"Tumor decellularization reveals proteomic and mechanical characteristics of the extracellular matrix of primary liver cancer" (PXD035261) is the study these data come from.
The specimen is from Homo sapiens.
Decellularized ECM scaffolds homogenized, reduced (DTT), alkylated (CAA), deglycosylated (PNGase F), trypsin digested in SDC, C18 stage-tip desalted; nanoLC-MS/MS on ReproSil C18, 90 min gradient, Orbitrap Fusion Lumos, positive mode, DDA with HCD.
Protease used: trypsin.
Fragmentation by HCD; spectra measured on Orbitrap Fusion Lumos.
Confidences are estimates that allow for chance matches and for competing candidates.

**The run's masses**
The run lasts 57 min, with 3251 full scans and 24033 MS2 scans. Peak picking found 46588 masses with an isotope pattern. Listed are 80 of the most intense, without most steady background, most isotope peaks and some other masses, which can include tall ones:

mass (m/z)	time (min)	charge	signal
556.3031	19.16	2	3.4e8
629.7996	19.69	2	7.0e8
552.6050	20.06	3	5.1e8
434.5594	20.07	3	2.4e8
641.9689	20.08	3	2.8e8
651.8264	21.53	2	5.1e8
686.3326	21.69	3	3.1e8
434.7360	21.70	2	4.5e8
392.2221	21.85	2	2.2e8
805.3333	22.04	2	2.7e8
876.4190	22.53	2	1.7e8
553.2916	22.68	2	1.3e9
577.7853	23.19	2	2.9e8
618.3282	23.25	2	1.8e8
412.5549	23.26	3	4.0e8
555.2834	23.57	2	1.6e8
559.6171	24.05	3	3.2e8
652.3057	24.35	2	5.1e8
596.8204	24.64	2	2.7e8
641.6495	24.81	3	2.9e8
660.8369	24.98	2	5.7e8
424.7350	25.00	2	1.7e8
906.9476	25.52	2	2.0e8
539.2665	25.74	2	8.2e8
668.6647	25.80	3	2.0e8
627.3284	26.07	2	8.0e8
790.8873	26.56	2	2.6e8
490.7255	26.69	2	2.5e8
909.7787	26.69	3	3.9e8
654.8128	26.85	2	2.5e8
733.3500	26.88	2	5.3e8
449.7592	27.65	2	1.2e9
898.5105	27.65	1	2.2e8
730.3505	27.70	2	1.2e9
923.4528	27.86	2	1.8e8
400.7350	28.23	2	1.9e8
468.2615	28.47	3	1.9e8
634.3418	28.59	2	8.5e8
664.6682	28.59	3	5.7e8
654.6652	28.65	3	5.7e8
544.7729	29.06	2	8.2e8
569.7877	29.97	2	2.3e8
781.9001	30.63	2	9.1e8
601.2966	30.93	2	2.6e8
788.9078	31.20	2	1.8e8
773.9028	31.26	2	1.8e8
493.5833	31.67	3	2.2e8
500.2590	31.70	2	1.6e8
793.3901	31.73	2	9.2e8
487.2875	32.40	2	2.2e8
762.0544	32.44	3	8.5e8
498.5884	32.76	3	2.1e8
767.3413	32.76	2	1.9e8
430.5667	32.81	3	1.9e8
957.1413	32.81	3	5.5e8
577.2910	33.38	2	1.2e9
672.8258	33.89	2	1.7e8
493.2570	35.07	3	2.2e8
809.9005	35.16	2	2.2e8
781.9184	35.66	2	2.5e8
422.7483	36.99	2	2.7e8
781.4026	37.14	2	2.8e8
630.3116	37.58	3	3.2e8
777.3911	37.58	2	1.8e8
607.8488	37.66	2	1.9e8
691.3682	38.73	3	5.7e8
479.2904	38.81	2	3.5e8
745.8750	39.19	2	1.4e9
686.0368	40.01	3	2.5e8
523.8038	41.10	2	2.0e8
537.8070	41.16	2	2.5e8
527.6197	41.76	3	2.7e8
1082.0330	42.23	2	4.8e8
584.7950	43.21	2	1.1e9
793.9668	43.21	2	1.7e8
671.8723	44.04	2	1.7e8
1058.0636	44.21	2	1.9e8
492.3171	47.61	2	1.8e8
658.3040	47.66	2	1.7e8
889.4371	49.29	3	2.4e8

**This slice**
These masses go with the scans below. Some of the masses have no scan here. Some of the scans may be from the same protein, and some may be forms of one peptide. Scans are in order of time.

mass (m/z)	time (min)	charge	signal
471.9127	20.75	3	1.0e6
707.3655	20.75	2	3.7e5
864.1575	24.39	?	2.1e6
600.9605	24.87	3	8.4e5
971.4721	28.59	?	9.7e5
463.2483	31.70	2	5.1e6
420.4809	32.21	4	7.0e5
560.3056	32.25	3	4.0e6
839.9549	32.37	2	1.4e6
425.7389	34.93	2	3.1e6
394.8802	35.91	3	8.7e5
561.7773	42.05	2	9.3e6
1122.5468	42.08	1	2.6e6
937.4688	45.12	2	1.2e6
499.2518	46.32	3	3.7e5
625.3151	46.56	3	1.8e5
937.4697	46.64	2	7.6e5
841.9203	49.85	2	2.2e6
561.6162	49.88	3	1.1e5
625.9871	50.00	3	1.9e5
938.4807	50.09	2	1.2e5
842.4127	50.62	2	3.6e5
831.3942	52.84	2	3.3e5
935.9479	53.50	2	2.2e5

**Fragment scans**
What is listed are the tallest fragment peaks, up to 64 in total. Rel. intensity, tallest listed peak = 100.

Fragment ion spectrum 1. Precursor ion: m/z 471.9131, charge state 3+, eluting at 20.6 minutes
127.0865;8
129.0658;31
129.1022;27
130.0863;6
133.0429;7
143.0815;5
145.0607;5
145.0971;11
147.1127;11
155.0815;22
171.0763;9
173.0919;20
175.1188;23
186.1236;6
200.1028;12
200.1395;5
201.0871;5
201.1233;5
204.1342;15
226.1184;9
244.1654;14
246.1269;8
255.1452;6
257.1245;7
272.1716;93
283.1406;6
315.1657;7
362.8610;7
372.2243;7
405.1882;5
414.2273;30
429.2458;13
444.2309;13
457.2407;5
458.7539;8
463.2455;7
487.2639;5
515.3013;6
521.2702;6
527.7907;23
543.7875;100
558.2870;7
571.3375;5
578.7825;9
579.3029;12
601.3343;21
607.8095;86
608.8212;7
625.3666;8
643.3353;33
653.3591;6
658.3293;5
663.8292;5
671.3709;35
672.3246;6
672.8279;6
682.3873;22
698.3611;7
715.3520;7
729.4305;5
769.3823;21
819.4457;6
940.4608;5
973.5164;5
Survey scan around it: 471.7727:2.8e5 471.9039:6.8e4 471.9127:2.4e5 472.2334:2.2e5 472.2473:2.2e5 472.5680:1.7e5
Proposed peptide: QAGLRDAGYTPHK
Est. probability: 85%
Other contenders: something unlisted (confidence 15%)
Explained peaks:
- y_12²⁺, 643.3353
- y_1-H2O, 129.1022
- y_10²⁺, 579.3029
- b_2, 200.1028
- y_1, 147.1127
- b_3, 257.1245
- b_5-NH3²⁺, 255.1452
- y_1-NH3, 130.0863

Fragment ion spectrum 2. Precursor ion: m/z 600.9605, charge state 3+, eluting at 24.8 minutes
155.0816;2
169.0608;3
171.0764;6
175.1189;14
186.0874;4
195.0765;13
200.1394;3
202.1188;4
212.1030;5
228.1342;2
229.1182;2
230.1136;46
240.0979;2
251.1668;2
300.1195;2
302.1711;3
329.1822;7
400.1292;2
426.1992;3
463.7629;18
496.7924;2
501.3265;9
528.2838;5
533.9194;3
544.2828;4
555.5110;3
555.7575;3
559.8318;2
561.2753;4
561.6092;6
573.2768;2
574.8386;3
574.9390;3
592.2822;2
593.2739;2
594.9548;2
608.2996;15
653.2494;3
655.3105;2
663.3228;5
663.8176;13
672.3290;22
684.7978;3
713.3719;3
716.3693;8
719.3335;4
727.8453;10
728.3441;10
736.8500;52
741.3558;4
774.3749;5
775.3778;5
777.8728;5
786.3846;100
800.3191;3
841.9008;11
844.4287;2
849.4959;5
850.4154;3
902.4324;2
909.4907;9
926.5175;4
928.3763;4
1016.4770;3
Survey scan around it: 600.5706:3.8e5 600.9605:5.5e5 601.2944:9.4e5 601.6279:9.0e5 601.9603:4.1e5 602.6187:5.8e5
Proposed peptide: TQVEQC[+57.0215]EPVNDAVRR
Est. probability: 99%
Other contenders: none close
Explained peaks:
- y_13²⁺, 786.3846
- y_12²⁺, 736.8500
- b_2, 230.1136
- y_11²⁺, 672.3290
- y_8²⁺, 463.7629
- y_10²⁺, 608.2996
- y_1, 175.1189
- y_11-NH3²⁺, 663.8176
- y_14-NH3²⁺, 841.9008
- y_12-NH3²⁺, 728.3441
- y_12-H2O²⁺, 727.8453
- y_4, 501.3265
- y_8-NH3, 909.4907
- b_3, 329.1822
- y_9²⁺, 528.2838
- y_11-H2O²⁺, 663.3228
- b_2-H2O, 212.1030
- y_13-NH3²⁺, 777.8728
- y_8, 926.5175
- a_2, 202.1188
- int QV-CO, 200.1394
- int PVND, 426.1992
- y_14²⁺, 850.4154
- y_6-NH3, 713.3719
- y_4²⁺, 251.1668
- int VE, 229.1182
- p-H2O³⁺, 594.9548
- int QV, 228.1342

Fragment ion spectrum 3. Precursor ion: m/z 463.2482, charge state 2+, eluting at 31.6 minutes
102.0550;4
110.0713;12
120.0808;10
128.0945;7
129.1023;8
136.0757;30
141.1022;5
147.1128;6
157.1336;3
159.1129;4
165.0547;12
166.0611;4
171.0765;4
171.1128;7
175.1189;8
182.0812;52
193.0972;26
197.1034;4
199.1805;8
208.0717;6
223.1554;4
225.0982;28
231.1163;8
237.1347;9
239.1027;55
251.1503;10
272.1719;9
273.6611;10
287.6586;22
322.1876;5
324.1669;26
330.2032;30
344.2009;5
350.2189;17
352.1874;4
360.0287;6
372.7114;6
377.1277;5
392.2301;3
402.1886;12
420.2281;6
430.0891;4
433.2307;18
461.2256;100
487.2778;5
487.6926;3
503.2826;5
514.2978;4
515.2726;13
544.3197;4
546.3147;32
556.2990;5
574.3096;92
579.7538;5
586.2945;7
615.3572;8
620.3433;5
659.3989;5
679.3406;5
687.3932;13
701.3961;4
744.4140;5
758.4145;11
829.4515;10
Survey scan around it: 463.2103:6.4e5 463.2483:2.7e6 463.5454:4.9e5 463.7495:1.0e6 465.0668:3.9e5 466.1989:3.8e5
Proposed peptide: SHVHLIGY
Est. probability: 99%
Other contenders: none close
Explained peaks:
- b_4, 461.2256
- b_5, 574.3096
- y_2, 239.1027
- y_1, 182.0812
- a_5, 546.3147
- Imm-Y, 136.0757
- b_2, 225.0982
- b_3, 324.1669
- b_5²⁺, 287.6586
- a_4, 433.2307
- int VHL, 350.2189
- b_6, 687.3932
- Imm-H, 110.0713
- int HL, 251.1503
- int HV, 237.1347
- b_4²⁺, 231.1163
- int IG, 171.1128
- b_7²⁺, 372.7114
- b_5-H2O, 556.2990
- b_6²⁺, 344.2009
- a_6, 659.3989
- b_7, 744.4140
- int HVHL, 487.2778
- y_3, 352.1874
- y_6, 701.3961
- int HL-CO, 223.1554
- a_2, 197.1034

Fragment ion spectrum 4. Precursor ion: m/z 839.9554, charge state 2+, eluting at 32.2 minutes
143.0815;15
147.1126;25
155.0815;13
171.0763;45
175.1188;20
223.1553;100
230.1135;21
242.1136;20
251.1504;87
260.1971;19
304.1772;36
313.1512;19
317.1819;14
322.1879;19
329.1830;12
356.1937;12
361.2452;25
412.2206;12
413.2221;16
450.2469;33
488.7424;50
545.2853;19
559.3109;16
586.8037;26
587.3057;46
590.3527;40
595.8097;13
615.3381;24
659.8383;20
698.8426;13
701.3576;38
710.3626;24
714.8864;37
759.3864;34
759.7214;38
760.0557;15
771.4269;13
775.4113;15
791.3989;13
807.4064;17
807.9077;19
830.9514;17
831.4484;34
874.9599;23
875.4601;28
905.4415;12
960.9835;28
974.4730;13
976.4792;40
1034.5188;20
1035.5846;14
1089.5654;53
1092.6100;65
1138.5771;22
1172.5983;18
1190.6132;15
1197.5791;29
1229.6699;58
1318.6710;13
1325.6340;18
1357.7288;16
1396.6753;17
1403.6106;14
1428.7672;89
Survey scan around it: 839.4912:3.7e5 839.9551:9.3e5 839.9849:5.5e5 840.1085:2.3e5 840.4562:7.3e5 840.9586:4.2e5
Proposed peptide: HIAQHGFNAITQTIK
Est. probability: 99%
Other contenders: none close
Explained peaks:
- a_2, 223.1553
- y_13, 1428.7672
- b_2, 251.1504
- y_10, 1092.6100
- y_11, 1229.6699
- b_10, 1089.5654
- b_9²⁺, 488.7424
- b_5, 587.3057
- b_9, 976.4792
- y_5, 590.3527
- b_13-H2O²⁺, 701.3576
- y_13²⁺, 714.8864
- b_3-H2O, 304.1772
- p-NH3²⁺, 831.4484
- b_4, 450.2469
- b_11-H2O²⁺, 586.8037
- y_1, 147.1126
- y_3, 361.2452
- b_13²⁺, 710.3626
- y_11²⁺, 615.3381
- int TQ, 230.1135
- b_12²⁺, 659.8383
- b_10²⁺, 545.2853
- b_3, 322.1879
- y_2, 260.1971
- b_11-H2O, 1172.5983
- p-H2O²⁺, 830.9514
- y_12, 1357.7288
- a_5, 559.3109
- b_11, 1190.6132
- y_9, 1035.5846
- b_7, 791.3989
- b_12, 1318.6710
- b_11²⁺, 595.8097
- y_14²⁺, 771.4269
- b_8, 905.4415
Looks chimeric with: IAVAQYSDDVKVESR/2 at m/z 840.43, with y_1 175.1188, y_9 1034.5188, y_10 1197.5791, y_11 1325.6340, y_12 1396.6753

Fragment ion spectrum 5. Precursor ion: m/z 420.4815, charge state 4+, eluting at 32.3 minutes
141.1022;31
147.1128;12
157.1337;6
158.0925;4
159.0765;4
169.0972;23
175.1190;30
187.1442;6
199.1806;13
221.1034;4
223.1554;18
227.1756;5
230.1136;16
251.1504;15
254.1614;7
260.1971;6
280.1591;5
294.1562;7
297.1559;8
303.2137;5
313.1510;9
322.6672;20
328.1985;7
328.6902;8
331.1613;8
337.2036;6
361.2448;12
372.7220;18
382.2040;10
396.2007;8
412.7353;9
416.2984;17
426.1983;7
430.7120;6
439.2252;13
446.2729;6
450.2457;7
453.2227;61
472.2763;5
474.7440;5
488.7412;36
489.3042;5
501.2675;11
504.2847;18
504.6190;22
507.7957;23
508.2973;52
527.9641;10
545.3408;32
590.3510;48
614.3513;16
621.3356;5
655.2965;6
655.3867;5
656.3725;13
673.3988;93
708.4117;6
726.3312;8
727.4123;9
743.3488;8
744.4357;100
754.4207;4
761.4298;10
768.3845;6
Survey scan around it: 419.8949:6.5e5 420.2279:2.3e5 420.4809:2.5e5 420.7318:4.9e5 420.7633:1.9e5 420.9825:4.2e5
The same neutral mass as scan 4, in a different charge state and at about the same time. The peaks in common include scan 4's b_2, b_4, b_9²⁺, y_1, y_2, y_3 and y_5.
Proposed peptide: HIAQHGFNAITQTIK
Est. probability: 99%
Other contenders: none close
Explained peaks:
- b_8²⁺, 453.2227
- y_5, 590.3510
- b_9²⁺, 488.7412
- b_6²⁺, 322.6672
- a_2, 223.1554
- b_2, 251.1504
- y_1, 147.1128
- y_3, 361.2448
- int TQT-H2O, 313.1510
- int TQT, 331.1613
- b_7²⁺, 396.2007
- b_4, 450.2457
- b_5²⁺, 294.1562
- y_2, 260.1971
- y_4, 489.3042
- y_4-NH3, 472.2763

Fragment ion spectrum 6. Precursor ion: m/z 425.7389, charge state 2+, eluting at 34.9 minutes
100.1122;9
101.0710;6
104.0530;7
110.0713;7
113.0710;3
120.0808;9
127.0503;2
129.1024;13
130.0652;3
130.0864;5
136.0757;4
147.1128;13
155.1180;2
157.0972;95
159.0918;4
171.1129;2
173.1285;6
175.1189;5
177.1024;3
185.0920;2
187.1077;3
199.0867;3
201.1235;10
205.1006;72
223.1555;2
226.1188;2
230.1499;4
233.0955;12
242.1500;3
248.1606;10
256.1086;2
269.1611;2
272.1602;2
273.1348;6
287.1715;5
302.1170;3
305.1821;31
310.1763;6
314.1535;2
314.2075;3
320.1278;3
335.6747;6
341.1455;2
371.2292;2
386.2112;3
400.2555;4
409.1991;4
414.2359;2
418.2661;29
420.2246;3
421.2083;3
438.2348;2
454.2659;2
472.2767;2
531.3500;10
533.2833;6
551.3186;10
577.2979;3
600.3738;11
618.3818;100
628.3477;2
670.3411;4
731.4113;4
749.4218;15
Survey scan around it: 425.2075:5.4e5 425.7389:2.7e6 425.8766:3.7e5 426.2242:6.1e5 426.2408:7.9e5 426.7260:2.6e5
Proposed peptide: TMSLLGTK
Est. probability: 99%
Other contenders: none close
Explained peaks:
- y_6, 618.3818
- a_2, 205.1006
- y_3, 305.1821
- y_4, 418.2661
- y_7, 749.4218
- y_1-H2O, 129.1024
- y_1, 147.1128
- b_2, 233.0955
- y_6-H2O, 600.3738
- y_2, 248.1606
- y_5, 531.3500
- y_4-NH3²⁺, 201.1235
- Imm-M, 104.0530
- y_1-NH3, 130.0864
- y_3-H2O, 287.1715
- y_4-H2O, 400.2555
- y_7-H2O, 731.4113
- y_2-H2O, 230.1499
- int SLL, 314.2075
- b_3-H2O, 302.1170
- b_3, 320.1278
- int SLLG, 371.2292
- int LGT, 272.1602
- int LG, 171.1129

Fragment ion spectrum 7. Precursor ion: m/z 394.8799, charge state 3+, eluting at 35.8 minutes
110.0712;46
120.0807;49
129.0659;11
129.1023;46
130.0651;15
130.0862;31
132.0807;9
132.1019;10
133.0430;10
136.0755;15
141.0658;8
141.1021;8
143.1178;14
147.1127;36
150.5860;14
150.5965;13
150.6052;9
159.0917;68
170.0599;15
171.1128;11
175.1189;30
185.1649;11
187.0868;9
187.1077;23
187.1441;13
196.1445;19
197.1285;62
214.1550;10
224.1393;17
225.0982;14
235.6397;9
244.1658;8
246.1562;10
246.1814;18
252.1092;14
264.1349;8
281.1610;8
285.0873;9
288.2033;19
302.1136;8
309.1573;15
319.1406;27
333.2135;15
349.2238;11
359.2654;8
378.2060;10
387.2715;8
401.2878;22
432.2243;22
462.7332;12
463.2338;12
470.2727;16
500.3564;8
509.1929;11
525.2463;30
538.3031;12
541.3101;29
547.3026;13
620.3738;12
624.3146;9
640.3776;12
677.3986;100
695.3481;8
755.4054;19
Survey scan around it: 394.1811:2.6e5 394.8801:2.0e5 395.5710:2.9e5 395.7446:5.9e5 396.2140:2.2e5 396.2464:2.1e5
Proposed peptide: QLWDVAHSVK
Est. probability: 99%
Other contenders: none close
Explained peaks:
- Imm-W, 159.0917
- y_1-H2O, 129.1023
- Imm-H, 110.0712
- y_1, 147.1127
- y_1-NH3, 130.0862
- b_4-H2O, 525.2463
- y_5, 541.3101
- y_7, 755.4054
- y_2, 246.1814
- b_2-H2O, 224.1393
- y_4, 470.2727
- y_3, 333.2135
- y_6, 640.3776
- y_8-NH3²⁺ iso1, 463.2338
- y_8-NH3²⁺, 462.7332
- a_2, 214.1550
- y_7²⁺, 378.2060
- b_5-H2O, 624.3146
- y_4²⁺, 235.6397
- b_6-H2O, 695.3481
Looks chimeric with: IGNFIVK/2 at m/z 395.74, with b_2 171.1128, y_3 359.2654, b_4 432.2243, y_5 620.3738, y_6 677.3986

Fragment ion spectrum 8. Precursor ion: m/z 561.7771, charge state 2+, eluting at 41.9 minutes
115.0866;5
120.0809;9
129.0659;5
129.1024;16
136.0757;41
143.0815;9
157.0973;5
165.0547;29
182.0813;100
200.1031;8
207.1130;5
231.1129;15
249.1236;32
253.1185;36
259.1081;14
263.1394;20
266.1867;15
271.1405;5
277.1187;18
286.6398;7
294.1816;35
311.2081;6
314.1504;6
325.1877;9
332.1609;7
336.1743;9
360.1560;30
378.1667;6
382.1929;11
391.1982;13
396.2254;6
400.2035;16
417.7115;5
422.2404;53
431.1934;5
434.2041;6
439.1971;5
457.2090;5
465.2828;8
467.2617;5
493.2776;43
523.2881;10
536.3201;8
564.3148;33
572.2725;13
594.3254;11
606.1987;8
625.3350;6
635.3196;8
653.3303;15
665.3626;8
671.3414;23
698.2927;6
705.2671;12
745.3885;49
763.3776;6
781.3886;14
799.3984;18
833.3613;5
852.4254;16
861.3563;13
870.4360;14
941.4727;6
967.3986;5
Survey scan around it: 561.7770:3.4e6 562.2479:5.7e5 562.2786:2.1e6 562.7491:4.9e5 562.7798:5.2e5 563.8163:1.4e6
Proposed peptide: EFTPPVQAAY
Est. probability: 99%
Other contenders: none close
Explained peaks:
- y_1, 182.0813
- int PPVQ, 422.2404
- y_7, 745.3885
- int PPVQA, 493.2776
- Imm-Y, 136.0757
- y_2, 253.1185
- int PPV, 294.1816
- int PPVQAA, 564.3148
- a_2, 249.1236
- b_3-H2O, 360.1560
- b_6, 671.3414
- b_7, 799.3984
- b_2, 277.1187
- b_8-H2O, 852.4254
- b_6-H2O, 653.3303
- b_7-H2O, 781.3886
- b_8, 870.4360
- b_2-H2O, 259.1081
- b_5, 572.2725
- int AA, 143.0815
- int PVQ, 325.1877
- Imm-F, 120.0809
- int QA, 200.1031
- int PVQA, 396.2254
- b_9, 941.4727
- y_4-H2O, 434.2041
- b_3, 378.1667
- int QAA, 271.1405
- b_4-H2O, 457.2090
- int AA-CO, 115.0866
- int PVQAA, 467.2617

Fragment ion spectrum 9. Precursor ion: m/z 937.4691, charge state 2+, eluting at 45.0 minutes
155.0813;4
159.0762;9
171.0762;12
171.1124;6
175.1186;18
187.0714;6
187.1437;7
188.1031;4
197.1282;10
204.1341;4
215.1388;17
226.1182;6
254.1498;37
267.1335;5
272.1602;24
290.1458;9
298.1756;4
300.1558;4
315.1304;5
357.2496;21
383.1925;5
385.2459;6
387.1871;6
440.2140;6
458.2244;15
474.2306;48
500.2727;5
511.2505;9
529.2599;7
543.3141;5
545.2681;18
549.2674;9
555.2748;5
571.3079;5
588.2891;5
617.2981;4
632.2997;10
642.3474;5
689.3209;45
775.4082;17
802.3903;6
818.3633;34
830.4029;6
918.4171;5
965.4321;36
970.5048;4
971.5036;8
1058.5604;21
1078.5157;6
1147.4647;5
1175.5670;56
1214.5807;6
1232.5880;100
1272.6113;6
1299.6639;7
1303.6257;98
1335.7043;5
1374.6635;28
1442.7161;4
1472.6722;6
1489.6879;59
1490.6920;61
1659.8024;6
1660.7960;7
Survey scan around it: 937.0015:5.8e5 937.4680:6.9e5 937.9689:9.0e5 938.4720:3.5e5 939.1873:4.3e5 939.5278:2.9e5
Proposed peptide: ITGLDAAGPLFEGSAPSN[+0.9840]R
Est. probability: 98%
Other contenders: none close
Explained peaks:
- y_12, 1232.5880
- y_13, 1303.6257
- y_15 iso1, 1490.6920
- y_15, 1489.6879
- y_11, 1175.5670
- y_4, 474.2306
- y_7, 689.3209
- b_3-H2O, 254.1498
- y_9, 965.4321
- y_8, 818.3633
- y_14, 1374.6635
- b_3, 272.1602
- a_4, 357.2496
- y_1, 175.1186
- y_5, 545.2681
- b_2, 215.1388
- b_2-H2O, 197.1282
- y_6, 632.2997
- y_2, 290.1458
- int TG, 159.0762
- y_17 iso1, 1660.7960
- a_2, 187.1437
- y_15-NH3, 1472.6722
- y_10, 1078.5157
- int TGLD, 387.1871
- int GL, 171.1124
- y_17, 1659.8024
- b_4, 385.2459
- int DA, 187.0714
- y_17²⁺, 830.4029
- y_12-H2O, 1214.5807
- int AGP, 226.1182
- b_6, 571.3079
- b_7, 642.3474
- a_6, 543.3141
- y_11²⁺, 588.2891
- b_5, 500.2727
- int DAAG, 315.1304
- int LDA, 300.1558
- int GP, 155.0813

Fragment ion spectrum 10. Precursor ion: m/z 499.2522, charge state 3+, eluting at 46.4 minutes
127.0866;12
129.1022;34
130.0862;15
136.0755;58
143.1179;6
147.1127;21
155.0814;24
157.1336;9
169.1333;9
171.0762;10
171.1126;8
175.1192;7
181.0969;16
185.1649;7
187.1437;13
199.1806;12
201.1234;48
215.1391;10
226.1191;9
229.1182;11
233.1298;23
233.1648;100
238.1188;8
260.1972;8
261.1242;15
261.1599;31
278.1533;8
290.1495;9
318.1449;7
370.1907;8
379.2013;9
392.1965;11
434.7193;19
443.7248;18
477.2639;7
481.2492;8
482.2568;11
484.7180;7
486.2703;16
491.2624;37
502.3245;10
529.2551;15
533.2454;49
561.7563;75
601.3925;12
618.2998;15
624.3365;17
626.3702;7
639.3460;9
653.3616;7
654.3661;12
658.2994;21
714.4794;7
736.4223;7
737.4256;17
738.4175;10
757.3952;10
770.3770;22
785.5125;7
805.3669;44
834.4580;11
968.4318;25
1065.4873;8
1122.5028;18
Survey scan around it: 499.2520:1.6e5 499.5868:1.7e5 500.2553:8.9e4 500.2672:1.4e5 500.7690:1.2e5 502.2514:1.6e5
Proposed peptide: FLIGPYFEHNMK
Est. probability: 99%
Other contenders: none close
Explained peaks:
- a_2, 233.1648
- y_9²⁺, 561.7563
- Imm-Y, 136.0755
- y_8²⁺, 533.2454
- y_6, 805.3669
- y_1-H2O, 129.1022
- b_2, 261.1599
- y_7, 968.4318
- int GP, 155.0814
- y_1, 147.1127
- y_5, 658.2994
- y_9, 1122.5028
- y_1-NH3, 130.0862
- y_4, 529.2551
- y_10²⁺, 618.2998
- y_2-NH3, 261.1242
- int GP-CO, 127.0866
- y_3, 392.1965
- y_8, 1065.4873
- y_2, 278.1533
- int IG, 171.1126
- int GPY, 318.1449
- y_7²⁺, 484.7180
- int IG-CO, 143.1179

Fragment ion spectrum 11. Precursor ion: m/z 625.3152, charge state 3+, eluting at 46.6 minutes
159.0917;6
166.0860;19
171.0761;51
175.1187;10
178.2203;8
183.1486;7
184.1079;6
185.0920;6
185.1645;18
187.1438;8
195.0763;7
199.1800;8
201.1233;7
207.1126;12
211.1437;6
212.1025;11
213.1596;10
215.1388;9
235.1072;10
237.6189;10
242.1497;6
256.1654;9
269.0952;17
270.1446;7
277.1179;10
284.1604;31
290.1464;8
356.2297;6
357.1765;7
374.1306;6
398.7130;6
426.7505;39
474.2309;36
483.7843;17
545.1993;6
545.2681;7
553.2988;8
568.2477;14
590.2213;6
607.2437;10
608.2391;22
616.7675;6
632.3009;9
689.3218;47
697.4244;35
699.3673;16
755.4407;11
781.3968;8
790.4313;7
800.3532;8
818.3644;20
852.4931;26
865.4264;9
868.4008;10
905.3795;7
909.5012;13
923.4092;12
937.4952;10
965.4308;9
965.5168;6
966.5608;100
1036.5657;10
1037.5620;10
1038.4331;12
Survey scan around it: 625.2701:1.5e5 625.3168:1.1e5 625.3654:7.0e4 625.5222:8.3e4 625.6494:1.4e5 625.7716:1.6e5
Same neutral mass as scan 9, at another charge, but 2 min later. The peaks in common include that scan's y_1, y_2, y_4, y_5, y_6, y_7, y_8 and y_9.
Proposed peptide: ITGLDAAGPLFEGSAPSN[+0.9840]R
Est. probability: 98%
Other contenders: none close
Explained peaks:
- y_7, 689.3218
- y_4, 474.2309
- y_8, 818.3644
- b_8, 699.3673
- b_10, 909.5012
- y_4²⁺, 237.6189
- y_1, 175.1187
- y_9, 965.4308
- y_6, 632.3009
- b_2, 215.1388
- y_8-H2O, 800.3532
- y_2, 290.1464
- a_2, 187.1438
- b_6-H2O, 553.2988
- y_5, 545.2681
- int GLDA, 357.1765

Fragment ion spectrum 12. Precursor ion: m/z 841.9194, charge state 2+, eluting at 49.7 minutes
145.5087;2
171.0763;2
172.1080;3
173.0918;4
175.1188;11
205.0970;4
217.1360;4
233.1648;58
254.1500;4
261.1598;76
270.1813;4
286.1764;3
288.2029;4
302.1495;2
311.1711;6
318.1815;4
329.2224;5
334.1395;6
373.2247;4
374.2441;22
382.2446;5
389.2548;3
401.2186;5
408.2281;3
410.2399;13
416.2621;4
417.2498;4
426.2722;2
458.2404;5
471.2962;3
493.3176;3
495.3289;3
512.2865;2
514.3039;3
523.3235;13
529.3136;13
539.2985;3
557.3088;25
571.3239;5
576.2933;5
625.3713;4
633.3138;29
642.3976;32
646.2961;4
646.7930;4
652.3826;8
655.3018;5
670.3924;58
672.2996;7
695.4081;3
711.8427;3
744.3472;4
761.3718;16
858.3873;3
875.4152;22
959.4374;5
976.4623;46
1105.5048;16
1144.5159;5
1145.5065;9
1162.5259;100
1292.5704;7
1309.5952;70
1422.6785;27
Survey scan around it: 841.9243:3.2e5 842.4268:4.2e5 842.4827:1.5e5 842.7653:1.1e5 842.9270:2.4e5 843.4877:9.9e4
Proposed peptide: FLLFGETNQGC[+57.0215]QIR
Est. probability: 99%
Other contenders: none close
Explained peaks:
- y_10, 1162.5259
- b_2, 261.1598
- y_11, 1309.5952
- a_2, 233.1648
- y_8, 976.4623
- y_5, 633.3138
- y_12, 1422.6785
- y_7, 875.4152
- b_3, 374.2441
- y_9, 1105.5048
- y_6, 761.3718
- y_1, 175.1188
- y_10-NH3, 1145.5065
- y_11-NH3, 1292.5704
- int FGE, 334.1395
- y_10-H2O, 1144.5159
- y_4, 576.2933
- y_8-NH3, 959.4374
- y_11²⁺, 655.3018
- int LFG, 318.1815
- y_3, 416.2621
- y_11-NH3²⁺, 646.7930
- int FG, 205.0970
- y_2, 288.2029
- y_6-NH3, 744.3472
- y_11-H2O²⁺, 646.2961
- y_7-NH3, 858.3873
- y_12²⁺, 711.8427

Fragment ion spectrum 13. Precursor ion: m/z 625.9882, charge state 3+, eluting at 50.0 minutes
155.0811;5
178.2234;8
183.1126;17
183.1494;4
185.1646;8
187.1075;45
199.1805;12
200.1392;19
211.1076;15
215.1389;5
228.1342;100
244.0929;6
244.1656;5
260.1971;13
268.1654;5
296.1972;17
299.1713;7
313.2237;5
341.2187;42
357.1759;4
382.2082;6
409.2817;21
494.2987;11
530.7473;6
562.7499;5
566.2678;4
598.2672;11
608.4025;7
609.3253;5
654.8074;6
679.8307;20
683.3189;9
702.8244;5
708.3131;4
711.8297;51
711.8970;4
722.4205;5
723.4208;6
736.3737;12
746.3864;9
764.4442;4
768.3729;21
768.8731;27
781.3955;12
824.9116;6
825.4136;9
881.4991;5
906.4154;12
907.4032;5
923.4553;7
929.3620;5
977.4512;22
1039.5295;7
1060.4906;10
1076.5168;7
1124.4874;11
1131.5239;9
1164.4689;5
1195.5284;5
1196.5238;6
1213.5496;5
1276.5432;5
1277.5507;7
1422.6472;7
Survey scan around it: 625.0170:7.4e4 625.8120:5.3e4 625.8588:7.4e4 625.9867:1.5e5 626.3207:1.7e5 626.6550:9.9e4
Proposed peptide: LNLIGGLAM[+15.9949]AC[+57.0215]HDSFLK
Est. probability: 99%
Other contenders: none close
Explained peaks:
- b_2, 228.1342
- y_13²⁺, 711.8297
- b_3, 341.2187
- y_14²⁺ iso1, 768.8731
- y_8, 977.4512
- y_14²⁺, 768.3729
- y_13-CH4SO²⁺, 679.8307
- a_2, 200.1392
- b_2-NH3, 211.1076
- y_2, 260.1971
- y_7, 906.4154
- y_14-CH4SO²⁺, 736.3737
- y_4, 494.2987
- y_10²⁺, 598.2672
- y_9, 1124.4874
- y_9-CH4SO, 1060.4906
- y_12²⁺, 683.3189
- y_10-CH4SO, 1131.5239
- y_15²⁺ iso1, 825.4136
- y_6, 746.3864
- y_13, 1422.6472
- int GGLA, 299.1713
- y_9-CH4SO²⁺, 530.7473
- y_15²⁺, 824.9116
- y_10 iso1, 1196.5238
- y_11²⁺, 654.8074
- y_9²⁺, 562.7499
- y_5, 609.3253
- b_9-H2O, 881.4991
- y_10, 1195.5284
- y_13-H2O²⁺, 702.8244
- a_3, 313.2237
- y_10-CH4SO²⁺, 566.2678

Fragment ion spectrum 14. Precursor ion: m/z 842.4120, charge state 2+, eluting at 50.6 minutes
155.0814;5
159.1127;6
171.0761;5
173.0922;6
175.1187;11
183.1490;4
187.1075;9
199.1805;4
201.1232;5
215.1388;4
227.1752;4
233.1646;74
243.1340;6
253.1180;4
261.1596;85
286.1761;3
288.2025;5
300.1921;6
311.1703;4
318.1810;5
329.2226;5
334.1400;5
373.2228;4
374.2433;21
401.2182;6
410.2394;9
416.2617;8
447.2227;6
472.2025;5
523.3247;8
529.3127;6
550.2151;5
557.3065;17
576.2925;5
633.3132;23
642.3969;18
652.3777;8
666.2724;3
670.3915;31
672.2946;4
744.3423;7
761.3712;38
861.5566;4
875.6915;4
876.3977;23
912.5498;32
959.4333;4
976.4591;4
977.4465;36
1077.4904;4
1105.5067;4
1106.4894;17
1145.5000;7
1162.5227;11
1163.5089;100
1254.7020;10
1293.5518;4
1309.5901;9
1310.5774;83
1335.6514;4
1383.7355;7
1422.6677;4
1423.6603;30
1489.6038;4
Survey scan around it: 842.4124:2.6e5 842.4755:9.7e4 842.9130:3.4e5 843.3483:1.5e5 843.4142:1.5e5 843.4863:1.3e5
Relative to scan 12, this peptide measures about 0.99 Da heavier. The peaks in common include scan 12's b_2, b_3, y_1, y_2, y_3, y_4, y_5 and y_6. Moved by the same mass: that scan's y_7 to 876.3977, y_8 to 977.4465, y_9 to 1106.4894, y_10 to 1163.5089, y_11 to 1310.5774.
Proposed peptide: FLLFGETN[+0.9840]QGC[+57.0215]QIR
Est. probability: 99%
Other contenders: none close
Explained peaks:
- y_10, 1163.5089
- b_2, 261.1596
- y_11, 1310.5774
- a_2, 233.1646
- y_6, 761.3712
- y_8, 977.4465
- y_12, 1423.6603
- y_7, 876.3977
- y_5, 633.3132
- b_3, 374.2433
- y_9, 1106.4894
- y_1, 175.1187
- y_3, 416.2617
- y_10-H2O, 1145.5000
- y_6-NH3, 744.3423
- int LFGE, 447.2227
- int FGE, 334.1400
- int LFG, 318.1810
- y_4, 576.2925
- y_2, 288.2025
- int LL, 227.1752
- y_8-H2O, 959.4333
- int LL-CO, 199.1805
- y_11-NH3, 1293.5518

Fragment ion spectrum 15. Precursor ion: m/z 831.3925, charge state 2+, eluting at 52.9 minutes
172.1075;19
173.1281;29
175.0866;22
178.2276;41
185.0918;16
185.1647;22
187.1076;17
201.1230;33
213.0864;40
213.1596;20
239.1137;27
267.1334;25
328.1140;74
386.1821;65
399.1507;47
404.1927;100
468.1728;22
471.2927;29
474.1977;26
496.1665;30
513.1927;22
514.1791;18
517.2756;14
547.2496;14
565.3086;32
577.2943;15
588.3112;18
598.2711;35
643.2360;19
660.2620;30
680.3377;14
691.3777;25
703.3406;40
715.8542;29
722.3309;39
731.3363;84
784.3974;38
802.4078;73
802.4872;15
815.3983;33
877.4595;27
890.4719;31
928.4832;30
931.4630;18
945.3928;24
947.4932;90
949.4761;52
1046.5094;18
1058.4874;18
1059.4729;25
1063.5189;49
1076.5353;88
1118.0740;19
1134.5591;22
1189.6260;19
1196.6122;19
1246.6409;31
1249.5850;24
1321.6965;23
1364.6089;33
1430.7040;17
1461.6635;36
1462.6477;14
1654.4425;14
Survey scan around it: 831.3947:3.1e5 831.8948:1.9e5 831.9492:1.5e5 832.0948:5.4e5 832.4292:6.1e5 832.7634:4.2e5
Proposed peptide: LSPDDANFVDAIHTF
Est. probability: 99%
Other contenders: none close
Explained peaks:
- y_3, 404.1927
- y_13²⁺, 731.3363
- int PDD, 328.1140
- y_7, 802.4078
- y_3-H2O, 386.1821
- y_8, 949.4761
- y_9, 1063.5189
- int PDDA, 399.1507
- y_6, 703.3406
- y_13-H2O²⁺, 722.3309
- y_7-H2O, 784.3974
- y_13, 1461.6635
- b_2, 201.1230
- y_12, 1364.6089
- int PDDANF, 660.2620
- a_2, 173.1281
- y_2, 267.1334
- y_11, 1249.5850
- int PDDAN, 513.1927
- y_10, 1134.5591
- y_8-H2O, 931.4630
- y_5, 588.3112
- y_4, 517.2756

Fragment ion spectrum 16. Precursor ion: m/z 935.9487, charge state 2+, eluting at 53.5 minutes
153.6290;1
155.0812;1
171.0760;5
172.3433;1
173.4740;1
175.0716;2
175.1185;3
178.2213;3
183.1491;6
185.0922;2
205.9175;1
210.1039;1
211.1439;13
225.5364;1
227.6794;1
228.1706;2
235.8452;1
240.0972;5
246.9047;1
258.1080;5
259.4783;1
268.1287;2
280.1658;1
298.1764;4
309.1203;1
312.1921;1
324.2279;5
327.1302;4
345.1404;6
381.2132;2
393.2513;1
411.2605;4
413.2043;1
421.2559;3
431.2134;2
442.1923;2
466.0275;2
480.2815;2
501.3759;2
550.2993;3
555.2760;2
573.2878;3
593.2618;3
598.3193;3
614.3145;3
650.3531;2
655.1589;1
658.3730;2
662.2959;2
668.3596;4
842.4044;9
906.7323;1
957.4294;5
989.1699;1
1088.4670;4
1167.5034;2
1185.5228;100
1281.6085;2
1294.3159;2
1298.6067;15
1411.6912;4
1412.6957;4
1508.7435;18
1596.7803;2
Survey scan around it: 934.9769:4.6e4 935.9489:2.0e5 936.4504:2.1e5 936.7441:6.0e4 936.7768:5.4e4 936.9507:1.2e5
Proposed peptide: SSTSPLLPMDYEEFVR
Est. probability: 99%
Other contenders: none close
Explained peaks:
- y_9, 1185.5228
- y_12, 1508.7435
- y_10, 1298.6067
- int PL, 211.1439
- y_6, 842.4044
- b_4-H2O, 345.1404
- int PL-CO, 183.1491
- y_7, 957.4294
- b_3-H2O, 258.1080
- int PLL, 324.2279
- y_11 iso1, 1412.6957
- y_11, 1411.6912
- int SPL, 298.1764
- int SPLL, 411.2605
- b_7-H2O, 668.3596
- y_8, 1088.4670
- y_1, 175.1185
- b_6, 573.2878
- y_3, 421.2559
- y_9²⁺, 593.2618
- y_4, 550.2993
- b_2, 175.0716
- b_6-H2O, 555.2760
- y_9-H2O, 1167.5034
- b_5-H2O, 442.1923
- int SP, 185.0922
- int SPL-H2O, 280.1658

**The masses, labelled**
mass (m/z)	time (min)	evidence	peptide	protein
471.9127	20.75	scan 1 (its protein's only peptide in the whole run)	QAGLRDAGYTPHK	KIAA1191 (rests on one peptide)
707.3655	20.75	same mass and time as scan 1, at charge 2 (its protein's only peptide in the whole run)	QAGLRDAGYTPHK	KIAA1191 (rests on one peptide)
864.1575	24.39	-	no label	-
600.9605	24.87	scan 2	TQVEQC[+57.0215]EPVNDAVRR	GYS2
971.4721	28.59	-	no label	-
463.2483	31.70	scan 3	SHVHLIGY	LIPC
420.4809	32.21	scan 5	HIAQHGFNAITQTIK	LIPC
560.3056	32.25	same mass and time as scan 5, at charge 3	HIAQHGFNAITQTIK	LIPC
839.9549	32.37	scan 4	HIAQHGFNAITQTIK	LIPC
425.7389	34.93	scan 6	TMSLLGTK	LIPC
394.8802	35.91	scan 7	QLWDVAHSVK	GYS2
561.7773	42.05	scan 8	EFTPPVQAAY	HBB (or a close relative)
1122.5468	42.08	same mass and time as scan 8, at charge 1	EFTPPVQAAY	HBB (or a close relative)
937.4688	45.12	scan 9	ITGLDAAGPLFEGSAPSN[+0.9840]R	LIPC
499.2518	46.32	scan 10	FLIGPYFEHNMK	GYS2
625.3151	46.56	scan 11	ITGLDAAGPLFEGSAPSN[+0.9840]R	LIPC
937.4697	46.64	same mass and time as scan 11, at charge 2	ITGLDAAGPLFEGSAPSN[+0.9840]R	LIPC
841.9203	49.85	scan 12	FLLFGETNQGC[+57.0215]QIR	LIPC
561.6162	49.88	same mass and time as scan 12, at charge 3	FLLFGETNQGC[+57.0215]QIR	LIPC
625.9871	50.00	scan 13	LNLIGGLAM[+15.9949]AC[+57.0215]HDSFLK	S100A11
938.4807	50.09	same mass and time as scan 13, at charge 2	LNLIGGLAM[+15.9949]AC[+57.0215]HDSFLK	S100A11
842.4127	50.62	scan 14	FLLFGETN[+0.9840]QGC[+57.0215]QIR	LIPC
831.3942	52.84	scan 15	LSPDDANFVDAIHTF	LIPC
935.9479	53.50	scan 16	SSTSPLLPMDYEEFVR	GYS2

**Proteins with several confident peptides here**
- Scans 2, 7, 10 and 16: 4 peptides of Glycogen [starch] synthase, liver (GYS2, P54840). These scans cover residues 64-90, 388-397 and 483-498 of its 703 residues.
- Scans 3, 4, 5, 6, 9, 11, 12, 14 and 15: 6 peptides of Hepatic triacylglycerol lipase (LIPC, P11150). These scans cover residues 52-65, 160-167, 190-223, 262-276 and 373-380 of its 499 residues.